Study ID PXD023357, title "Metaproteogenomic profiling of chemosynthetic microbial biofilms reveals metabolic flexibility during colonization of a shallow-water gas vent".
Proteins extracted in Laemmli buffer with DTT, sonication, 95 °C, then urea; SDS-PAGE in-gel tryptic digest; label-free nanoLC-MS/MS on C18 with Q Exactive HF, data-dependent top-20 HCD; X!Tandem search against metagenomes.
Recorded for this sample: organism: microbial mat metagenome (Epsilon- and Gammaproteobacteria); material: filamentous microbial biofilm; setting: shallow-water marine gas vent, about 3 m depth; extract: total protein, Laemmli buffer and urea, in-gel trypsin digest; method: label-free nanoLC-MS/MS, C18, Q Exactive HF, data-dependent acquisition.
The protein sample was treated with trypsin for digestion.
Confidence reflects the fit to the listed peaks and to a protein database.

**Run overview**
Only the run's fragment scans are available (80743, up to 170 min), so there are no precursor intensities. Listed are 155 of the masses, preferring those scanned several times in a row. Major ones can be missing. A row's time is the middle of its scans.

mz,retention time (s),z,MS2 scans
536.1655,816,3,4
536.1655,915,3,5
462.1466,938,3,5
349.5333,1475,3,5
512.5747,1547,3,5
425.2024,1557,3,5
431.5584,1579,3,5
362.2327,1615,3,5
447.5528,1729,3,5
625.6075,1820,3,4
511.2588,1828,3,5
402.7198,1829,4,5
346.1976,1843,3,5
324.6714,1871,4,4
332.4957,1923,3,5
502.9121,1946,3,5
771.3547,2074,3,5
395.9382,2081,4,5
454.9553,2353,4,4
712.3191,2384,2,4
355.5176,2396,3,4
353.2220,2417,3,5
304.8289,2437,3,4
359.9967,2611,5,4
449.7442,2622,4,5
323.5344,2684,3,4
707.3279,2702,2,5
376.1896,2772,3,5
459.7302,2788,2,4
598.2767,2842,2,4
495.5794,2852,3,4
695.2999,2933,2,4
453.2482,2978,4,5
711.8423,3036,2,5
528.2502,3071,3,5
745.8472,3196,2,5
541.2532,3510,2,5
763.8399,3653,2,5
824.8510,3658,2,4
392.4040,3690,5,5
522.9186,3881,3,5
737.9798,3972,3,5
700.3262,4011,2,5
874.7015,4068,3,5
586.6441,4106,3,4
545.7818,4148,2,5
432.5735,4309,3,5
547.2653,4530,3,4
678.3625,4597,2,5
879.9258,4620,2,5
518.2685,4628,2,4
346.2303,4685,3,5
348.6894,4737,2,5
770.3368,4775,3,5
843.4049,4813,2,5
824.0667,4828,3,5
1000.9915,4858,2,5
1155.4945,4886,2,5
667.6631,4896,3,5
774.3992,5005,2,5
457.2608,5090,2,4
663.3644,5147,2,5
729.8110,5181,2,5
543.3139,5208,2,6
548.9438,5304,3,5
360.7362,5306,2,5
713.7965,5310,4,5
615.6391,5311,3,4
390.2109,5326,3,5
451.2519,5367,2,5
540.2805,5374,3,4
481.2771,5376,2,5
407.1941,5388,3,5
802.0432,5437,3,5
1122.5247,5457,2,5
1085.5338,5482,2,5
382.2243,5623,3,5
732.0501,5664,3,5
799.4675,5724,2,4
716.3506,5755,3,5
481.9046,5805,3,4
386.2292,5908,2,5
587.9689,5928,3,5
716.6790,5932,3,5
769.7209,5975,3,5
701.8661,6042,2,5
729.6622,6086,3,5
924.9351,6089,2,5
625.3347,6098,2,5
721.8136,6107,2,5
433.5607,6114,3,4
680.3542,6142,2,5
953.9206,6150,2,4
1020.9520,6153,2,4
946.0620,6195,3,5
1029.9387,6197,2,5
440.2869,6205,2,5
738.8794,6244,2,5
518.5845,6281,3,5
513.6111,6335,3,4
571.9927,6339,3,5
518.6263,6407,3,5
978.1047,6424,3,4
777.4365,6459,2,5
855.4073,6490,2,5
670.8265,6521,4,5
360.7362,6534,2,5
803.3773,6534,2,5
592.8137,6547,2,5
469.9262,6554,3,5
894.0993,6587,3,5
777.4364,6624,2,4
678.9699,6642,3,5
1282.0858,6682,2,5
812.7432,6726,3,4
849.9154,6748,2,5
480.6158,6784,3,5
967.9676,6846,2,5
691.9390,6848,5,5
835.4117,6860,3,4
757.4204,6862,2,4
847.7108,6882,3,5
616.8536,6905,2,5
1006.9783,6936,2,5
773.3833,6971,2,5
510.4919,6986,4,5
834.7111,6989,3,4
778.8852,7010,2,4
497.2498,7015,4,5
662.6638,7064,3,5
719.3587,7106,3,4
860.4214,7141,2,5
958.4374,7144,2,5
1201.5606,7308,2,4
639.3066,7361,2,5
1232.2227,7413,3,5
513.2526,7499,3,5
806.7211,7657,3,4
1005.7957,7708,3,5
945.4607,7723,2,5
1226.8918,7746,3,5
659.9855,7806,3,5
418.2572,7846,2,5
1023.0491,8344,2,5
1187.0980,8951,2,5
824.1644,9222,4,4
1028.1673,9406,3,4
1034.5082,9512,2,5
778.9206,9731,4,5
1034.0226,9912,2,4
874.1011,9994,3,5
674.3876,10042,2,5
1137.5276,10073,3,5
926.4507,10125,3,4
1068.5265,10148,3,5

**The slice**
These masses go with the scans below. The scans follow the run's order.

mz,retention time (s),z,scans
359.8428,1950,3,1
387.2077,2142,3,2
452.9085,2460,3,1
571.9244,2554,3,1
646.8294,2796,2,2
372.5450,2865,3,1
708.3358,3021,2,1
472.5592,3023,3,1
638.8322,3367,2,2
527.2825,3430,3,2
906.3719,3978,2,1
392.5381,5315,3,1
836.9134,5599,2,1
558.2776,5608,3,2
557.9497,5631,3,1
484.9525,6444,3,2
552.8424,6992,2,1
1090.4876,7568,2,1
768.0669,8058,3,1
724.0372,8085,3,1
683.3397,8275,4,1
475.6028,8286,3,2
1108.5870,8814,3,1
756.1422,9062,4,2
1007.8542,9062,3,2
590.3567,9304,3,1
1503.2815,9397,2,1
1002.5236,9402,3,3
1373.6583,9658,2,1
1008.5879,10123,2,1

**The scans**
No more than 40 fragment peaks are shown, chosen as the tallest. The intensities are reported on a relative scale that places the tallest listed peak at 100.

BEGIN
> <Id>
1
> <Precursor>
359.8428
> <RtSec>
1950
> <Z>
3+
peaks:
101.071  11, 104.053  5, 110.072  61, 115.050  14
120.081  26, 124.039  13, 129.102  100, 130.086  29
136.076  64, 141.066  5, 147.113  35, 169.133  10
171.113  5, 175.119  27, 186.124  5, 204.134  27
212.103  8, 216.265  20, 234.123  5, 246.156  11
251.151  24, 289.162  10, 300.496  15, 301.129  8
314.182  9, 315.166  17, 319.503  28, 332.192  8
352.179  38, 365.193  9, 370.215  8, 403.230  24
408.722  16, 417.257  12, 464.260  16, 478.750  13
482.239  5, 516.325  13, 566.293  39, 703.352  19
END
Leading candidate: GGM[Oxidation]LHYAQGK
ID confidence: 0.99
Alternative assignments: none found
Peak assignments: 101.07 imm(Q); 104.05 imm(M); 110.07 imm(H); 115.05 b2; 129.10 y1-H2O; 130.09 y1-NH3; 136.08 imm(Y); 147.11 y1; 186.12 y2-H2O; 204.13 y2; 251.15 LH internal; 301.13 HY internal; 314.18 y3-H2O; 315.17 y3-NH3; 332.19 y3; 352.18 y6++; 403.23 y4; 408.72 y7++; 482.24 y8++; 566.29 y5; 703.35 y6

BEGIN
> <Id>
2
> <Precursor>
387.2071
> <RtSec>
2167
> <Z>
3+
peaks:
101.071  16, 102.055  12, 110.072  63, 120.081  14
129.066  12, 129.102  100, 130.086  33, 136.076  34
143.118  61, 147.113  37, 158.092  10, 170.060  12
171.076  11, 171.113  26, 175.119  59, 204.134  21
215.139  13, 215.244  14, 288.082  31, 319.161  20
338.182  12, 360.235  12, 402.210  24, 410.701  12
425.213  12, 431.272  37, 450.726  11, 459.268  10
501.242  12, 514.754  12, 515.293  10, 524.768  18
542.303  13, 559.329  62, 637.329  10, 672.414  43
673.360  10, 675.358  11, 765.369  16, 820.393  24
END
Leading candidate: TN[Deamidated]GDVIQAGKR
ID confidence: 0.95
Alternative assignments: none found
Peak assignments: 101.07 imm(Q); 158.09 y1-NH3; 175.12 y1; 288.08 N[Deamidated]GD internal; 360.24 y3; 431.27 y4; 542.30 y5-NH3; 559.33 y5; 672.41 y6

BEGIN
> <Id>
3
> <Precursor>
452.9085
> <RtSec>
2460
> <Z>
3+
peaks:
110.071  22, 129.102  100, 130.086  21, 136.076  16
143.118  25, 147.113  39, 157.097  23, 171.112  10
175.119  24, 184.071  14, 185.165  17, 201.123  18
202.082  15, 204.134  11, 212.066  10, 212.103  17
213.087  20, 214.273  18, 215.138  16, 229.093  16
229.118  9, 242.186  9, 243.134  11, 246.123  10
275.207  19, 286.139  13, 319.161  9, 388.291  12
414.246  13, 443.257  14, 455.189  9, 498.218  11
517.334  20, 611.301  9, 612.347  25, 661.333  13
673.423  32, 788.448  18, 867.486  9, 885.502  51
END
Leading candidate: VGSNNPDGVEIKK
ID confidence: 0.99
Alternative assignments: none found
Peak assignments: 129.10 a2; 130.09 y1-NH3; 147.11 y1; 157.10 b2; 184.07 SN-H2O internal; 201.12 VE-CO internal; 202.08 SN internal; 212.10 NP internal; 213.09 PD internal; 215.14 EI-CO internal; 229.09 NN internal; 229.12 VE internal; 242.19 IK internal; 243.13 EI internal; 275.21 y2; 286.14 GVE internal; 388.29 y3; 443.26 y8++; 455.19 b5-NH3; 498.22 PDGVE internal; 517.33 y4; 611.30 PDGVEI internal; 673.42 y6; 788.45 y7; 867.49 y8-H2O; 885.50 y8

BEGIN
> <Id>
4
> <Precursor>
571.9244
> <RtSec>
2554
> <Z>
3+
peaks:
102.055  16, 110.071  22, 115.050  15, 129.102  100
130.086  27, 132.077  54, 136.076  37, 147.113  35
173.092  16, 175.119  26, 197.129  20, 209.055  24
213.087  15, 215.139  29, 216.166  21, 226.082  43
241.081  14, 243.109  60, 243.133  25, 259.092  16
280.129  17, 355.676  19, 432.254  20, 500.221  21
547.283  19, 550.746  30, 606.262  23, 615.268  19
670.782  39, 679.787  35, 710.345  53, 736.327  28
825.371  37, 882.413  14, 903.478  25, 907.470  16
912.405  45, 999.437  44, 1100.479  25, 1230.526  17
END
Leading candidate: NQIEETSSDYDREK
ID confidence: 0.99
Alternative assignments: none found
Peak assignments: 102.06 imm(E); 129.10 y1-H2O; 130.09 y1-NH3; 136.08 imm(Y); 147.11 y1; 215.14 IE-CO internal; 226.08 b2-NH3; 241.08 EE-H2O internal; 243.11 b2; 243.13 IE internal; 259.09 EE internal; 355.68 y5++; 432.25 y3; 500.22 y8++; 547.28 y4; 550.75 y9++; 606.26 y10-H2O++; 615.27 y10++; 670.78 y11-H2O++; 679.79 y11++; 710.35 y5; 736.33 y12++; 825.37 y6; 912.41 y7; 999.44 y8; 1100.48 y9

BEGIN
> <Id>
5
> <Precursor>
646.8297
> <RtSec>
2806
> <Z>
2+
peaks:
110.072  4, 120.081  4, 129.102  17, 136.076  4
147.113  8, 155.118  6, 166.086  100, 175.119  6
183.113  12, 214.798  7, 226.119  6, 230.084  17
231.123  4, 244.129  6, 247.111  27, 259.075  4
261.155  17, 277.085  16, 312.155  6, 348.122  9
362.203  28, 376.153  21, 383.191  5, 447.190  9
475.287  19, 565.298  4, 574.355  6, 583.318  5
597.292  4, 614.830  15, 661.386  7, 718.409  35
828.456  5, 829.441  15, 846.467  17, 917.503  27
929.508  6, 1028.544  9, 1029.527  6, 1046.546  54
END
Leading candidate: VM[Oxidation]EAQGSVLTNK
ID confidence: 0.99
Alternative assignments: none found
Peak assignments: 129.10 y1-H2O; 147.11 y1; 183.11 b2-CH4SO; 244.13 y2-NH3; 247.11 b2; 259.08 M[Oxidation]E-H2O internal; 261.16 y2; 277.09 M[Oxidation]E internal; 312.16 b3-CH4SO; 348.12 M[Oxidation]EA internal; 362.20 y3; 376.15 b3; 383.19 b4-CH4SO; 447.19 b4; 475.29 y4; 565.30 y11-CH4SO++; 574.36 y5; 597.29 y11++; 614.83 prec-CH4SO++; 661.39 y6; 718.41 y7; 828.46 y8-H2O; 829.44 y8-NH3; 846.47 y8; 917.50 y9; 1028.54 y10-H2O; 1029.53 y10-NH3; 1046.55 y10

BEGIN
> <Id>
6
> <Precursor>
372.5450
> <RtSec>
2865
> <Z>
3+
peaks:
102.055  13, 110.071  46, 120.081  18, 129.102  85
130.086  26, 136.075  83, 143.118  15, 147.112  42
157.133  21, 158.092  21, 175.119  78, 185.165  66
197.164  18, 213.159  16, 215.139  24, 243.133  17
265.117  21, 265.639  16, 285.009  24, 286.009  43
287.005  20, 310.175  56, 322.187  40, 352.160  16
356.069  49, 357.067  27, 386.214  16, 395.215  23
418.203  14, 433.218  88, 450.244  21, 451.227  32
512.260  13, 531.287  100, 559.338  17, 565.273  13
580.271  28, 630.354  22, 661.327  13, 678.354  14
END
Leading candidate: KINVHVDYK
ID confidence: 0.90
Alternative assignments: none found
Peak assignments: 110.07 imm(H); 129.10 y1-H2O; 130.09 y1-NH3; 136.08 imm(Y); 147.11 y1; 310.18 y2; 352.16 HVD internal; 395.22 b7-NH3++; 450.24 NVHV internal; 451.23 VHVD internal; 661.33 y5

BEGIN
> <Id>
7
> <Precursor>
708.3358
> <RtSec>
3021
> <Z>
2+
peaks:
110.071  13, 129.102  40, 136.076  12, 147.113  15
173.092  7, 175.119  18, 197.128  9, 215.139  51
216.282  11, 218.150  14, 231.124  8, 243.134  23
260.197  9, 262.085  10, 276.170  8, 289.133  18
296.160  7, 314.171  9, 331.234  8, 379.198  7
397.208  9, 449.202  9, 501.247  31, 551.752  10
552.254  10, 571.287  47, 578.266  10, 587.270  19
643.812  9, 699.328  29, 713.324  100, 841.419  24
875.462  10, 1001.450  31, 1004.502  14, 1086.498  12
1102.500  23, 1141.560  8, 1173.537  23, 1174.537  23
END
Leading candidate: EIATC[Carbamidomethyl]KPDYYR
ID confidence: 0.99
Alternative assignments: none found
Peak assignments: 136.08 imm(Y); 173.09 AT internal; 175.12 y1; 215.14 a2; 243.13 b2; 262.09 TC[Carbamidomethyl] internal; 289.13 C[Carbamidomethyl]K internal; 296.16 b3-H2O; 314.17 b3; 397.21 b4-H2O; 501.25 y3; 551.75 y8++; 552.25 y8++ isotope; 578.27 y9-H2O++; 587.27 y9++; 643.81 y10++; 699.33 prec-H2O++; 713.32 y5; 841.42 y6; 1001.45 y7; 1102.50 y8; 1173.54 y9; 1174.54 y9 isotope

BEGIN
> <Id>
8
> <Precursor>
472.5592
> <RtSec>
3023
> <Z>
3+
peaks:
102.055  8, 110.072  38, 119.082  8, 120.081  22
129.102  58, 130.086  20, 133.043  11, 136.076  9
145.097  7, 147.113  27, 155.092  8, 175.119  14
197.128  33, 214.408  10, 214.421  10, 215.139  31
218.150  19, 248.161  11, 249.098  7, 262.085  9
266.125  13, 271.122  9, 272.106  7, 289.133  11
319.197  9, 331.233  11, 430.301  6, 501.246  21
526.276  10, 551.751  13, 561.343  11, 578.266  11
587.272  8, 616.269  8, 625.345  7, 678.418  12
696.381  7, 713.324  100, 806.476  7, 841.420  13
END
The same neutral mass as scan 7, in a different charge state and at about the same time. The peaks in common include scan 7's y1, y3, y5, y6, y8++ and y9++.
Leading candidate: EIATC[Carbamidomethyl]KPDYYR
ID confidence: 0.99
Alternative assignments: none found
Peak assignments: 102.06 a1; 133.04 imm(C(cam)); 136.08 imm(Y); 175.12 y1; 215.14 a2; 501.25 y3; 551.75 y8++; 578.27 y9-H2O++; 587.27 y9++; 616.27 y4; 713.32 y5; 841.42 y6

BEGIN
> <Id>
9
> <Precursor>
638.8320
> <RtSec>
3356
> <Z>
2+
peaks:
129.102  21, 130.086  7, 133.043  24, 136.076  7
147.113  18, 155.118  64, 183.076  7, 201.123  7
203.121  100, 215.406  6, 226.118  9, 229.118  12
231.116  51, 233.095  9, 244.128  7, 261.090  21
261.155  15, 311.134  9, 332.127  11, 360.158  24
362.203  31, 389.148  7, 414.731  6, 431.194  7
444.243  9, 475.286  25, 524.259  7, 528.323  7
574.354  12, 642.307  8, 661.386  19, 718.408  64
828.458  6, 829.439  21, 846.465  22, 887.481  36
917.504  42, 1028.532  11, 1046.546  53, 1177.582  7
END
Against scan 5, this peptide measures about 16.00 Da lighter. Shared peaks include that scan's y3, y4, y5, y6, y7, y8, y9 and y10. Shifted by that mass: scan 5's b2 to 231.12, b3 to 360.16, b4 to 431.19.
Leading candidate: VMEAQGSVLTNK
ID confidence: 0.99
Alternative assignments: none found
Peak assignments: 129.10 y1-H2O; 130.09 y1-NH3; 147.11 y1; 203.12 a2; 231.12 b2; 233.10 ME-CO internal; 244.13 y2-NH3; 261.09 ME internal; 261.16 y2; 332.13 MEA internal; 360.16 b3; 362.20 y3; 414.73 y8-H2O++; 431.19 b4; 475.29 y4; 574.35 y5; 661.39 y6; 718.41 y7; 828.46 y8-H2O; 829.44 y8-NH3; 846.47 y8; 917.50 y9; 1028.53 y10-H2O; 1046.55 y10; 1177.58 y11

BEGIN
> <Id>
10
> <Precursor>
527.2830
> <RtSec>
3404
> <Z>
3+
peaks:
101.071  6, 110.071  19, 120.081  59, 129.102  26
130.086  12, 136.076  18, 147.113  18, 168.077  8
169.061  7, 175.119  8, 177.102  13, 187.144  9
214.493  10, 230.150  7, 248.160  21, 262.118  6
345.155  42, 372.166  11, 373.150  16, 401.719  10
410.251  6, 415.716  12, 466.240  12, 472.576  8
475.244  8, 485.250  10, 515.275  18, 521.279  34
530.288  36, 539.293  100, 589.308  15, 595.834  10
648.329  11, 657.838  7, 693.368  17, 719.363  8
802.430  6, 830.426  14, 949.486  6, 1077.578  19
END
Leading candidate: QGGFIPGVRPGEHTK
ID confidence: 0.90
Alternative assignments: none found
Peak assignments: 101.07 a1; 110.07 imm(H); 120.08 imm(F); 129.10 y1-H2O; 130.09 y1-NH3; 147.11 y1; 168.08 b2-H2O; 169.06 b2-NH3; 230.15 y2-H2O; 248.16 y2; 262.12 GGF internal; 372.17 b4-H2O; 373.15 b4-NH3; 410.25 PGVR internal; 485.25 b5-H2O; 521.28 prec-H2O+++; 530.29 y10-H2O++; 539.29 y10++; 589.31 b12-H2O++; 595.83 y11++; 657.84 b13-H2O++; 1077.58 y10

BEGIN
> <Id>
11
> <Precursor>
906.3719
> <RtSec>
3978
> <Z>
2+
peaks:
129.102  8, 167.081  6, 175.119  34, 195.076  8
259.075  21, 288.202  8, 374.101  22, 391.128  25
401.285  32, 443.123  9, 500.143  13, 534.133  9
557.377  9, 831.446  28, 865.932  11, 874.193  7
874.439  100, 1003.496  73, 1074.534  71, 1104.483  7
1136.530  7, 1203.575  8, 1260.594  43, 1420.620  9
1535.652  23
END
Leading candidate: EM[Oxidation]DC[Carbamidomethyl]GEAGDNC[Carbamidomethyl]GVLIR
ID confidence: 0.99
Alternative assignments: none found
Peak assignments: 175.12 y1; 259.08 b2-H2O; 288.20 y2; 374.10 b3-H2O; 401.29 y3; 534.13 b4-H2O; 557.38 y5; 831.45 y7; 1003.50 y9; 1074.53 y10; 1203.58 y11; 1260.59 y12; 1420.62 y13; 1535.65 y14

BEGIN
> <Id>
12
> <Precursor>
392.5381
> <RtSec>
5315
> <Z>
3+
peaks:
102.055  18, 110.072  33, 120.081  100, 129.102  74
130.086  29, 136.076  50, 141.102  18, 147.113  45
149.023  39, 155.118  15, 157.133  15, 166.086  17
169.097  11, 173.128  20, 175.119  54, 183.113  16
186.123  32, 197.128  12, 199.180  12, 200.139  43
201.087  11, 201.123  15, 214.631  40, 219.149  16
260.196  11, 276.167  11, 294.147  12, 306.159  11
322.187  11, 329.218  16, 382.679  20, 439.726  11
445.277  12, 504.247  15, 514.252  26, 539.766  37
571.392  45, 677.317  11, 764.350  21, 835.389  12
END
Leading candidate: NLLASYAHMR
ID confidence: 0.99
Alternative assignments: none found
Peak assignments: 110.07 imm(H); 136.08 imm(Y); 175.12 y1; 200.14 a2; 306.16 y2; 382.68 y6++; 514.25 y4; 677.32 y5; 764.35 y6; 835.39 y7

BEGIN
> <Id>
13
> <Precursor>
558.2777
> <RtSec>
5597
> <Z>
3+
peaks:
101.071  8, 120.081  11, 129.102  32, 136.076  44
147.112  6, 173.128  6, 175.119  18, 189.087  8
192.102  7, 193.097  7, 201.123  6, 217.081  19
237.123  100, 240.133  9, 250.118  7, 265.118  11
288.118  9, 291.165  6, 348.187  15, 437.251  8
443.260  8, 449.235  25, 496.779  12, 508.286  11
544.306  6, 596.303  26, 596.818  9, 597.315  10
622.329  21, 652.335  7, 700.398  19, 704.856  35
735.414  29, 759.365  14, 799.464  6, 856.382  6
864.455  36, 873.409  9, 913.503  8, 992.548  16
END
Leading candidate: TYSQ[Deamidated]AEKELNAYVR
ID confidence: 0.90
Alternative assignments: none found
Peak assignments: 136.08 imm(Y); 175.12 y1; 189.09 SQ[Deamidated]-CO internal; 217.08 SQ[Deamidated] internal; 237.12 a2; 265.12 b2; 288.12 SQ[Deamidated]A internal; 437.25 y3; 496.78 y8++; 508.29 y4; 596.82 y10++; 597.32 y10++ isotope; 622.33 y5; 652.34 y11-H2O++; 704.86 y12++; 735.41 y6; 864.46 y7; 992.55 y8

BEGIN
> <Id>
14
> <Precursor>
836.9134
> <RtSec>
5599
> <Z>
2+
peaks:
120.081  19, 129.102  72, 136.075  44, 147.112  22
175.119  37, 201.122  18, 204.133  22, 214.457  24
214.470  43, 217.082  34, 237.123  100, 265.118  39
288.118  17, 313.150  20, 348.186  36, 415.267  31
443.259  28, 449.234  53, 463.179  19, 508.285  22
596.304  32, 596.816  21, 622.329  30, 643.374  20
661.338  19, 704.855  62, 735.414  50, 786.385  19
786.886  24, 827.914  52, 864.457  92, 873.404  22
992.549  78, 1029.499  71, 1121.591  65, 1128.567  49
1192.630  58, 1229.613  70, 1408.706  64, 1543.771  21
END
Same neutral mass as scan 13, at another charge and at about the same time. The peaks in common include that scan's y1, y4, y5, y6, y7, y8, y10++ and y12++.
Leading candidate: TYSQ[Deamidated]AEKELNAYVR
ID confidence: 0.99
Alternative assignments: none found
Peak assignments: 136.08 imm(Y); 175.12 y1; 217.08 SQ[Deamidated] internal; 237.12 a2; 265.12 b2; 288.12 SQ[Deamidated]A internal; 463.18 b4-H2O; 508.29 y4; 596.82 y10++; 622.33 y5; 661.34 y11++; 704.86 y12++; 735.41 y6; 786.39 y13++; 786.89 y13++ isotope; 864.46 y7; 992.55 y8; 1121.59 y9; 1192.63 y10; 1408.71 y12

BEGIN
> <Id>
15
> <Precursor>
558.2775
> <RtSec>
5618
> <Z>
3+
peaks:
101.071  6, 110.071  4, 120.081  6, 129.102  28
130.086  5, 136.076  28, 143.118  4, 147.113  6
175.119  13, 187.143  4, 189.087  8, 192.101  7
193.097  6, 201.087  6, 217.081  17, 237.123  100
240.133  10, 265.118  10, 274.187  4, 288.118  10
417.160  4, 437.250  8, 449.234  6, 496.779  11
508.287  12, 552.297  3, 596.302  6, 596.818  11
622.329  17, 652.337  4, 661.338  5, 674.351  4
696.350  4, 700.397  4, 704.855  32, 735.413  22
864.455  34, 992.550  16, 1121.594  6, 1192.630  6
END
Same precursor as scan 13 and at about the same time. Shared peaks include that scan's y4, y5, y6, y7, y8, y8++, y10++ and y12++.
Leading candidate: TYSQ[Deamidated]AEKELNAYVR
ID confidence: 0.99
Alternative assignments: none found
Peak assignments: 136.08 imm(Y); 175.12 y1; 189.09 SQ[Deamidated]-CO internal; 201.09 Q[Deamidated]A internal; 217.08 SQ[Deamidated] internal; 237.12 a2; 265.12 b2; 274.19 y2; 288.12 SQ[Deamidated]A internal; 417.16 SQ[Deamidated]AE internal; 437.25 y3; 496.78 y8++; 508.29 y4; 552.30 y9-H2O++; 596.82 y10++; 622.33 y5; 652.34 y11-H2O++; 661.34 y11++; 704.86 y12++; 735.41 y6; 864.46 y7; 992.55 y8; 1121.59 y9; 1192.63 y10

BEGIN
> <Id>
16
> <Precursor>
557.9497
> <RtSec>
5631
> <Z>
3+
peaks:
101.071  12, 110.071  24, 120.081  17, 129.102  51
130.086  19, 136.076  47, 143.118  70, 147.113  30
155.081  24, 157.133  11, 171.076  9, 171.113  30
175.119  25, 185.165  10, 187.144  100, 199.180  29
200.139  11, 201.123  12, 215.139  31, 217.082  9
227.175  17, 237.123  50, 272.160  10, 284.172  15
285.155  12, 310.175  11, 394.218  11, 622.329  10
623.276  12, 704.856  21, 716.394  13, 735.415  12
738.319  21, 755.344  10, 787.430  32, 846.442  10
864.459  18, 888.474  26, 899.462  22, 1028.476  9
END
Against scan 15, this peptide measures about 0.98 Da lighter. The peaks in common include scan 15's y1, y5, y6 and y7.
Leading candidate: TYSQAEKELNAYVR
ID confidence: 0.90
Alternative assignments: none found
Peak assignments: 101.07 imm(Q); 136.08 imm(Y); 175.12 y1; 237.12 a2; 622.33 y5; 735.42 y6; 846.44 y7-H2O; 864.46 y7

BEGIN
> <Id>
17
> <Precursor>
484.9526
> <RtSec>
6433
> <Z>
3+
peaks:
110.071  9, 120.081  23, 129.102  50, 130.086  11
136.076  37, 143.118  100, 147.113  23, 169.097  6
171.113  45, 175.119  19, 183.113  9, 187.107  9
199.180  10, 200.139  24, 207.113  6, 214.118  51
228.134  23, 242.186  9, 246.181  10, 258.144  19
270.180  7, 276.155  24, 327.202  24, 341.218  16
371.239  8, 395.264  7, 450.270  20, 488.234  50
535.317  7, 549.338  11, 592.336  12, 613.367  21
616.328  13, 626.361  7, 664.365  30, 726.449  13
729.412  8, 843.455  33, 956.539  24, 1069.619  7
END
Leading candidate: AVVNLINLKPDEK
ID confidence: 0.99
Alternative assignments: none found
Peak assignments: 129.10 y1-H2O; 130.09 y1-NH3; 143.12 a2; 147.11 y1; 171.11 b2; 200.14 NL-CO internal; 214.12 VN internal; 228.13 NL internal; 242.19 a3; 258.14 y2-H2O; 270.18 b3; 276.16 y2; 327.20 VNL internal; 341.22 NLI internal; 488.23 y4; 535.32 y9++; 592.34 y10++; 616.33 y5; 729.41 y6; 843.46 y7; 956.54 y8; 1069.62 y9

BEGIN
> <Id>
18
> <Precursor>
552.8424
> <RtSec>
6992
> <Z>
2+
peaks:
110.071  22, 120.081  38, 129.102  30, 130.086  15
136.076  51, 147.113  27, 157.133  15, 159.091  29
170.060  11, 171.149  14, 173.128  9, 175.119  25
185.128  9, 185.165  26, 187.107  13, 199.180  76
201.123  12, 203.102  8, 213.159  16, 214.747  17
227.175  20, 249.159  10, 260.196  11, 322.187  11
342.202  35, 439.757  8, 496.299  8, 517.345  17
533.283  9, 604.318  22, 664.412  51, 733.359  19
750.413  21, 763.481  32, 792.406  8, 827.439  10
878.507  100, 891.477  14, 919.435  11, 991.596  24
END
Leading candidate: ILDVFTLRK
ID confidence: 0.99
Alternative assignments: none found
Peak assignments: 120.08 imm(F); 129.10 y1-H2O; 130.09 y1-NH3; 147.11 y1; 199.18 a2; 227.18 b2; 342.20 b3; 439.76 y7++; 496.30 y8++; 517.35 y4; 664.41 y5; 763.48 y6; 878.51 y7; 991.60 y8

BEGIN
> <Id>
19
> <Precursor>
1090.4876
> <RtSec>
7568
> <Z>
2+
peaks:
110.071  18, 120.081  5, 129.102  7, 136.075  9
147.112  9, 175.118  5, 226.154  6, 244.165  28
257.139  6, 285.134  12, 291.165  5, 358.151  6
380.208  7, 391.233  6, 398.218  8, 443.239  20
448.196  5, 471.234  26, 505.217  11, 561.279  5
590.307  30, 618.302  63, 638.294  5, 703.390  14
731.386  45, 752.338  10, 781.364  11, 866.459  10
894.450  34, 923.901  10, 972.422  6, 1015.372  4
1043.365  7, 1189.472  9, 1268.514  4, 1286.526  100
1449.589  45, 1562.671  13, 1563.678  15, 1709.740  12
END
Leading candidate: IGYHFIYPGC[Carbamidomethyl]GYGGSC[Carbamidomethyl]FPK
ID confidence: 0.99
Alternative assignments: none found
Peak assignments: 110.07 imm(H); 120.08 imm(F); 129.10 y1-H2O; 136.08 imm(Y); 147.11 y1; 226.15 y2-H2O; 244.17 y2; 257.14 HF-CO internal; 285.13 HF internal; 358.15 GYH internal; 391.23 y3; 398.22 HFI internal; 443.24 a4; 448.20 YHF internal; 471.23 b4; 505.22 GYHF internal; 561.28 YHFI internal; 590.31 a5; 618.30 b5; 638.29 y5; 703.39 a6; 731.39 b6; 752.34 y7; 866.46 a7; 894.45 b7; 923.90 y16++; 972.42 y9; 1189.47 y11; 1268.51 y12-H2O; 1286.53 y12; 1449.59 y13; 1562.67 y14; 1563.68 y14 isotope; 1709.74 y15

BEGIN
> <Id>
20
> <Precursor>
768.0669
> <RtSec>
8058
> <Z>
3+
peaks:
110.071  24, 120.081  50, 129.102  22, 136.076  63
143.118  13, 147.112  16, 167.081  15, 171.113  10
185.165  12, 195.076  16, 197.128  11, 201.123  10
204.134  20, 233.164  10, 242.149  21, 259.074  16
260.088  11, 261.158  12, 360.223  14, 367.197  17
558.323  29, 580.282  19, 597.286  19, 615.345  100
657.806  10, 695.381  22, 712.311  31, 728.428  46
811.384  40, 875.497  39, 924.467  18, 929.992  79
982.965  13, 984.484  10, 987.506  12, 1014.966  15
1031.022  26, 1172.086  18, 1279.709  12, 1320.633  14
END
Leading candidate: AGLSDPNRPN[Deamidated]GSFLFLGPTGVGK
ID confidence: 0.80
Alternative assignments: AGLSDPN[Deamidated]RPNGSFLFLGPTGVGK (confidence 0.20)
The peaks do not settle the modification site.
Peak assignments (top candidate): 120.08 imm(F); 129.10 y1-H2O; 143.12 GL-CO internal; 147.11 y1; 171.11 GL internal; 201.12 LS internal; 204.13 y2; 233.16 FL-CO internal; 242.15 b3; 260.09 N[Deamidated]GS internal; 261.16 FL internal; 360.22 y4; 558.32 y6; 580.28 PNRPN[Deamidated] internal; 615.35 y7; 657.81 b13++; 728.43 y8; 875.50 y9; 929.99 y18++; 987.51 y19++; 1031.02 y20++; 1279.71 y13

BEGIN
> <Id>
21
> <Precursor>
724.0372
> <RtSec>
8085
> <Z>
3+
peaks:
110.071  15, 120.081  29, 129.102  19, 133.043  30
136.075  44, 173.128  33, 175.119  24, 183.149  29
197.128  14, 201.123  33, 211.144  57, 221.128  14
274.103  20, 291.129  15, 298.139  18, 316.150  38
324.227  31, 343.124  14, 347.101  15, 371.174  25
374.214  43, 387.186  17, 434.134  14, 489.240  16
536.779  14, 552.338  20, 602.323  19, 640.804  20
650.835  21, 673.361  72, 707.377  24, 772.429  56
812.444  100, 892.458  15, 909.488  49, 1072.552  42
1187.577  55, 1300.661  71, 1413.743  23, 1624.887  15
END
Leading candidate: ISDAC[Carbamidomethyl]PLILDYHVALDQAR
ID confidence: 0.99
Alternative assignments: none found
Peak assignments: 110.07 imm(H); 133.04 imm(C(cam)); 136.08 imm(Y); 173.13 a2; 175.12 y1; 183.15 PL-CO internal; 201.12 b2; 211.14 PL internal; 274.10 SDA internal; 298.14 b3-H2O; 316.15 b3; 324.23 PLI internal; 347.10 DAC[Carbamidomethyl] internal; 371.17 C[Carbamidomethyl]PL internal; 374.21 y3; 387.19 b4; 434.13 SDAC[Carbamidomethyl] internal; 489.24 y4; 536.78 y9++; 552.34 PLILD internal; 602.32 y5; 650.84 y11++; 673.36 y6; 707.38 y12++; 772.43 y7; 812.44 y14++; 892.46 y15++; 909.49 y8; 1072.55 y9; 1187.58 y10; 1300.66 y11; 1413.74 y12

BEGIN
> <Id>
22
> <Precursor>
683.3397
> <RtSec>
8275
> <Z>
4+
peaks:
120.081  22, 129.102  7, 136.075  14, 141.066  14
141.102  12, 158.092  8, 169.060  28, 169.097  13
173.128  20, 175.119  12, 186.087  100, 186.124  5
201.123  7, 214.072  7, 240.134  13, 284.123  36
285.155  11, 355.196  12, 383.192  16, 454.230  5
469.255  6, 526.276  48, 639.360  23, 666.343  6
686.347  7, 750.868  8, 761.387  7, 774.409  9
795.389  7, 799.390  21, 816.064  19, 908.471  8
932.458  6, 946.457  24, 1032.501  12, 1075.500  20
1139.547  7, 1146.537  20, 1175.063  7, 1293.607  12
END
Leading candidate: ANVPADVAEKDKAQFAEFC[Carbamidomethyl]IGFFR
ID confidence: 0.99
Alternative assignments: none found
Peak assignments: 120.08 imm(F); 141.10 PA-CO internal; 158.09 a2; 169.06 b2-NH3; 169.10 PA internal; 175.12 y1; 186.09 b2; 284.12 PAD internal; 285.16 b3; 383.19 VPAD internal; 454.23 PADVA internal; 469.26 y3; 526.28 y4; 639.36 y5; 799.39 y6; 816.06 y21+++; 932.46 y15++; 946.46 y7; 1032.50 y17++; 1075.50 y8; 1139.55 y19++; 1146.54 y9; 1175.06 y20++; 1293.61 y10

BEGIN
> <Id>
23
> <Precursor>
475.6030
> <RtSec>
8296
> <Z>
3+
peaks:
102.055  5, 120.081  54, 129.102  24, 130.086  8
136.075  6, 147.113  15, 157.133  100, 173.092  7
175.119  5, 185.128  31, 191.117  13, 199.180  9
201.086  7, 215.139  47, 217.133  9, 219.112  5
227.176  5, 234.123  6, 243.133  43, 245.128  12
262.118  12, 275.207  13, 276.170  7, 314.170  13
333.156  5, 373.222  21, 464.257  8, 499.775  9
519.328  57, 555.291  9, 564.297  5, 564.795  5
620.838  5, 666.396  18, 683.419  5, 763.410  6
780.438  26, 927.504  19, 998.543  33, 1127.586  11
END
Leading candidate: ALLEAFNFPFKK
ID confidence: 0.99
Alternative assignments: none found
Peak assignments: 102.06 imm(E); 120.08 imm(F); 129.10 y1-H2O; 130.09 y1-NH3; 147.11 y1; 157.13 a2; 173.09 EA-CO internal; 185.13 b2; 191.12 AF-CO internal; 199.18 LL-CO internal; 201.09 EA internal; 215.14 LE-CO internal; 217.13 FP-CO internal; 219.11 AF internal; 227.18 LL internal; 234.12 FN-CO internal; 243.13 LE internal; 245.13 FP internal; 262.12 FN internal; 275.21 y2; 276.17 FK internal; 314.17 LEA internal; 333.16 AFN internal; 373.22 PFK internal; 464.26 y7++; 499.78 y8++; 519.33 y4; 555.29 y9-H2O++; 564.30 y9++; 564.80 y9++ isotope; 620.84 y10++; 666.40 y5; 763.41 y6-NH3; 780.44 y6; 927.50 y7; 998.54 y8; 1127.59 y9

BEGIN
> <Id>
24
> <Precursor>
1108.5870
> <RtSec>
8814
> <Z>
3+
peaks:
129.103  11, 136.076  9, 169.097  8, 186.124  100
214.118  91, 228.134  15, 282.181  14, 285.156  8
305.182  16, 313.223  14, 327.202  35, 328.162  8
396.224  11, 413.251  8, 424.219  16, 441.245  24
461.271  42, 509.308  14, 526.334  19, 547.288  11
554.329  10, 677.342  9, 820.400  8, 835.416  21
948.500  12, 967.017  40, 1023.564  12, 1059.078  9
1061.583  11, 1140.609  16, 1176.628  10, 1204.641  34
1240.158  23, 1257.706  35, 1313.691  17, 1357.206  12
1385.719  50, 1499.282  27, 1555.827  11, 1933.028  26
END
Leading candidate: NVIGGIGSFAGAYALPTGYKEPVILSATDGVGTK
ID confidence: 0.99
Alternative assignments: none found
Peak assignments: 129.10 y1-H2O; 136.08 imm(Y); 186.12 a2; 214.12 b2; 228.13 IGG internal; 282.18 ALP internal; 285.16 GGIG internal; 305.18 y3; 327.20 b3; 413.25 a5; 424.22 b5-NH3; 441.25 b5; 461.27 y5; 526.33 a6; 547.29 PTGYK internal; 554.33 b6; 677.34 y7; 835.42 y9; 948.50 y10; 967.02 y19++; 1023.56 y20++; 1059.08 y21++; 1061.58 y11; 1140.61 y22++; 1204.64 y24++; 1240.16 y25++; 1257.71 y13; 1313.69 y26++; 1357.21 y27++; 1385.72 y28++; 1499.28 y31++; 1555.83 y32++; 1933.03 y19

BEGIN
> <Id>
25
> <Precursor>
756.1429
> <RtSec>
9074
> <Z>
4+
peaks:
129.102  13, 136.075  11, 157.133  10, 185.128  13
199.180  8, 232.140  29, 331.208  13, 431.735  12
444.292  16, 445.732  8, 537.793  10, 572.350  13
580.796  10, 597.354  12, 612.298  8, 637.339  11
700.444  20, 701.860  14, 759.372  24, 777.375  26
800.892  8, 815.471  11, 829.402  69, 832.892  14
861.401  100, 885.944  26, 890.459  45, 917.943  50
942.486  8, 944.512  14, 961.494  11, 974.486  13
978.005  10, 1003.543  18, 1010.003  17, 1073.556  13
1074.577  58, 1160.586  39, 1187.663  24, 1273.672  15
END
Leading candidate: no confident match

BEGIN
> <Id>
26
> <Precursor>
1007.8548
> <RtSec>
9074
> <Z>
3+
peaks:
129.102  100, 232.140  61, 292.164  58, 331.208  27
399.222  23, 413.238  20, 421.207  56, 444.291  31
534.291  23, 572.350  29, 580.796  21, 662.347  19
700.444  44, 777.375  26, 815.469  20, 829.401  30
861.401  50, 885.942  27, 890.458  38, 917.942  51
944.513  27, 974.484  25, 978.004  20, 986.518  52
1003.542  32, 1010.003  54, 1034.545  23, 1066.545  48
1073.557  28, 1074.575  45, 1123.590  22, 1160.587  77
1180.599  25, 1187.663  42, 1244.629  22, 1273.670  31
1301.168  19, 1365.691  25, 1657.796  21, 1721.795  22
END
Leading candidate: unknown

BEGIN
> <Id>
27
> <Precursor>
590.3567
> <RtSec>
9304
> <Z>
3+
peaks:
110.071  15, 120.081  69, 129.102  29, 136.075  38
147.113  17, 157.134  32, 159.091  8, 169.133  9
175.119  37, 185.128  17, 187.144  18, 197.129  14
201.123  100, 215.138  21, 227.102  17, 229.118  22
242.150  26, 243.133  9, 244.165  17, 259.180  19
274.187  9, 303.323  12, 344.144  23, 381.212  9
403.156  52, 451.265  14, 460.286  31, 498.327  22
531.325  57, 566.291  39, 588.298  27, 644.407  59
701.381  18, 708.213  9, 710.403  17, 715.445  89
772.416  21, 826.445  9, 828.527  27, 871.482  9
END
Leading candidate: IQTLSPSLTIAIATLAR
ID confidence: 0.90
Alternative assignments: none found
Peak assignments: 175.12 y1; 242.15 b2; 460.29 y4; 531.33 y5; 644.41 y6; 715.45 y7; 828.53 y8

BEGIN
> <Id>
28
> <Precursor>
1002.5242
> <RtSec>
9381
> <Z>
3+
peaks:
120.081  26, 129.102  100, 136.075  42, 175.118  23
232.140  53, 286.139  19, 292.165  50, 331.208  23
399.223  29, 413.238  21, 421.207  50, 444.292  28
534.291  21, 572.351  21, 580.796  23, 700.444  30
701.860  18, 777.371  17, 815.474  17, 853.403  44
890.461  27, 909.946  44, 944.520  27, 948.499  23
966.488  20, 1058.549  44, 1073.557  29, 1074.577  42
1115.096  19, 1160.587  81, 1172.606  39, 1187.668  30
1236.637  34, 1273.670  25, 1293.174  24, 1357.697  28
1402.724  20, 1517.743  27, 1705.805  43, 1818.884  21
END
Leading candidate: no reliable match

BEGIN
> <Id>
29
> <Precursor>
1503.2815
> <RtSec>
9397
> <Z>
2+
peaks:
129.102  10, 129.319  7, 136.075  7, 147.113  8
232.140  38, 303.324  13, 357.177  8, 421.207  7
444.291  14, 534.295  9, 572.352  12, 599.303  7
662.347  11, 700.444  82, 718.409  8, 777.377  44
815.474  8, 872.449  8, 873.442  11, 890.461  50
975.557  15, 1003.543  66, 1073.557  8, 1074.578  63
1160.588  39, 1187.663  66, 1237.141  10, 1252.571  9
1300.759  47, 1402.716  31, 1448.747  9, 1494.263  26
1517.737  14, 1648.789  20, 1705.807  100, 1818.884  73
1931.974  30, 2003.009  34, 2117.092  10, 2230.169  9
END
Leading candidate: YKELQDIIAILGMDELSEEDKQVVGR[Methyl]
ID confidence: 0.65
Alternative assignments: anything else (confidence 0.35)
Peak assignments: 136.08 imm(Y); 357.18 LQD internal; 421.21 b3; 444.29 y4; 534.30 b4; 572.35 y5; 662.35 b5; 700.44 y6; 777.38 b6; 815.47 y7; 872.45 b7-H2O; 873.44 b7-NH3; 890.46 b7; 1003.54 b8; 1073.56 y9; 1074.58 b9; 1160.59 y10; 1187.66 b10; 1300.76 b11; 1402.72 y12; 1494.26 prec-H2O++; 1517.74 y13; 1648.79 y14; 1705.81 y15; 1818.88 y16; 1931.97 y17; 2003.01 y18

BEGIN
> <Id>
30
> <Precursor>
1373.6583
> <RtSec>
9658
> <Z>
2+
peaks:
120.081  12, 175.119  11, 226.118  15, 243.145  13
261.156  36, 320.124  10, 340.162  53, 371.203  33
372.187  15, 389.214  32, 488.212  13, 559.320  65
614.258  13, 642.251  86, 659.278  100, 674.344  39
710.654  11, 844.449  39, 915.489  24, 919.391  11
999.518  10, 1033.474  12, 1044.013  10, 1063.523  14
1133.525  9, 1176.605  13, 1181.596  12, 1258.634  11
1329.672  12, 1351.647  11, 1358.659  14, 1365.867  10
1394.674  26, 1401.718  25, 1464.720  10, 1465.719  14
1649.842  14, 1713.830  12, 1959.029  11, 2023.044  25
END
Leading candidate: FGDPAGNPYLTFAAFLM[Oxidation]AGLDGIENK with an M+1 precursor
ID confidence: 0.90
Alternative assignments: none found
Peak assignments: 120.08 imm(F); 226.12 PAG internal; 243.15 y2-H2O; 261.16 y2; 320.12 b3; 340.16 PAGN internal; 372.19 y3-H2O; 488.21 b5; 642.25 b7-NH3; 659.28 b7; 919.39 b9; 1044.01 y19++; 1063.52 y10; 1133.53 b11; 1176.61 y11; 1351.65 b13; 1394.67 y13; 1465.72 y14; 1649.84 y16-CH4SO; 1713.83 y16; 2023.04 y19-CH4SO

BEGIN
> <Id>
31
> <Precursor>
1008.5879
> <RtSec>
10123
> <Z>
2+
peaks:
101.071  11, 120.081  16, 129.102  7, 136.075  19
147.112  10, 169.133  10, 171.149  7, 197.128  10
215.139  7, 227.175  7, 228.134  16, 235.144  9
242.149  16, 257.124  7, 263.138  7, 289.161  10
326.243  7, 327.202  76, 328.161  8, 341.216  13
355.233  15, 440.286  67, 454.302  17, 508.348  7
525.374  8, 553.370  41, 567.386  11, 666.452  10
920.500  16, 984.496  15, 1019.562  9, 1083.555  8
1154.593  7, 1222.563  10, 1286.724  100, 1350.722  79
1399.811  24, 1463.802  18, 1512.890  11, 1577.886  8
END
Leading candidate: VVQIILPVAVPFIFTGM[Oxidation]R
ID confidence: 0.85
Alternative assignments: anything else (confidence 0.15)
Peak assignments: 101.07 imm(Q); 120.08 imm(F); 169.13 PV-CO internal; 171.15 a2; 197.13 PV internal; 227.18 II internal; 228.13 VQ internal; 242.15 QI internal; 327.20 b3; 341.22 VQI internal; 355.23 QII internal; 440.29 b4; 454.30 VQII internal; 525.37 a5; 553.37 b5; 666.45 b6; 920.50 y8-CH4SO; 984.50 y8; 1019.56 y9-CH4SO; 1083.56 y9; 1154.59 y10; 1286.72 y12-CH4SO; 1350.72 y12; 1399.81 y13-CH4SO; 1463.80 y13; 1512.89 y14-CH4SO

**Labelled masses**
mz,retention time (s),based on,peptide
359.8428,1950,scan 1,GGM[Oxidation]LHYAQGK
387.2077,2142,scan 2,TN[Deamidated]GDVIQAGKR
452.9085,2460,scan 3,VGSNNPDGVEIKK
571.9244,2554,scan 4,NQIEETSSDYDREK
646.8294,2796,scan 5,VM[Oxidation]EAQGSVLTNK
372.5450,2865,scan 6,KINVHVDYK
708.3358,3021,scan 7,EIATC[Carbamidomethyl]KPDYYR
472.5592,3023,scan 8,EIATC[Carbamidomethyl]KPDYYR
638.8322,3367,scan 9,VMEAQGSVLTNK
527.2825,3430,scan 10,QGGFIPGVRPGEHTK
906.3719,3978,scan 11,EM[Oxidation]DC[Carbamidomethyl]GEAGDNC[Carbamidomethyl]GVLIR
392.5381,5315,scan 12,NLLASYAHMR
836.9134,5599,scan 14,TYSQ[Deamidated]AEKELNAYVR
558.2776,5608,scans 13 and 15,TYSQ[Deamidated]AEKELNAYVR
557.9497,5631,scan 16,TYSQAEKELNAYVR
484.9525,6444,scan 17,AVVNLINLKPDEK
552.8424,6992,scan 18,ILDVFTLRK
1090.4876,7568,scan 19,IGYHFIYPGC[Carbamidomethyl]GYGGSC[Carbamidomethyl]FPK
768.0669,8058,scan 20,AGLSDPNRPN[Deamidated]GSFLFLGPTGVGK (site uncertain)
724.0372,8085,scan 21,ISDAC[Carbamidomethyl]PLILDYHVALDQAR
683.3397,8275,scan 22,ANVPADVAEKDKAQFAEFC[Carbamidomethyl]IGFFR
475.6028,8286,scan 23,ALLEAFNFPFKK
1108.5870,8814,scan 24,NVIGGIGSFAGAYALPTGYKEPVILSATDGVGTK
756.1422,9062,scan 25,not assigned
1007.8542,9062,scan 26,not assigned
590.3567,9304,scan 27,IQTLSPSLTIAIATLAR
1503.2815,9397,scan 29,YKELQDIIAILGMDELSEEDKQVVGR[Methyl] (uncertain)
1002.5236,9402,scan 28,not assigned
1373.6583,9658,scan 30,FGDPAGNPYLTFAAFLM[Oxidation]AGLDGIENK with an M+1 precursor
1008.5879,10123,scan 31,VVQIILPVAVPFIFTGM[Oxidation]R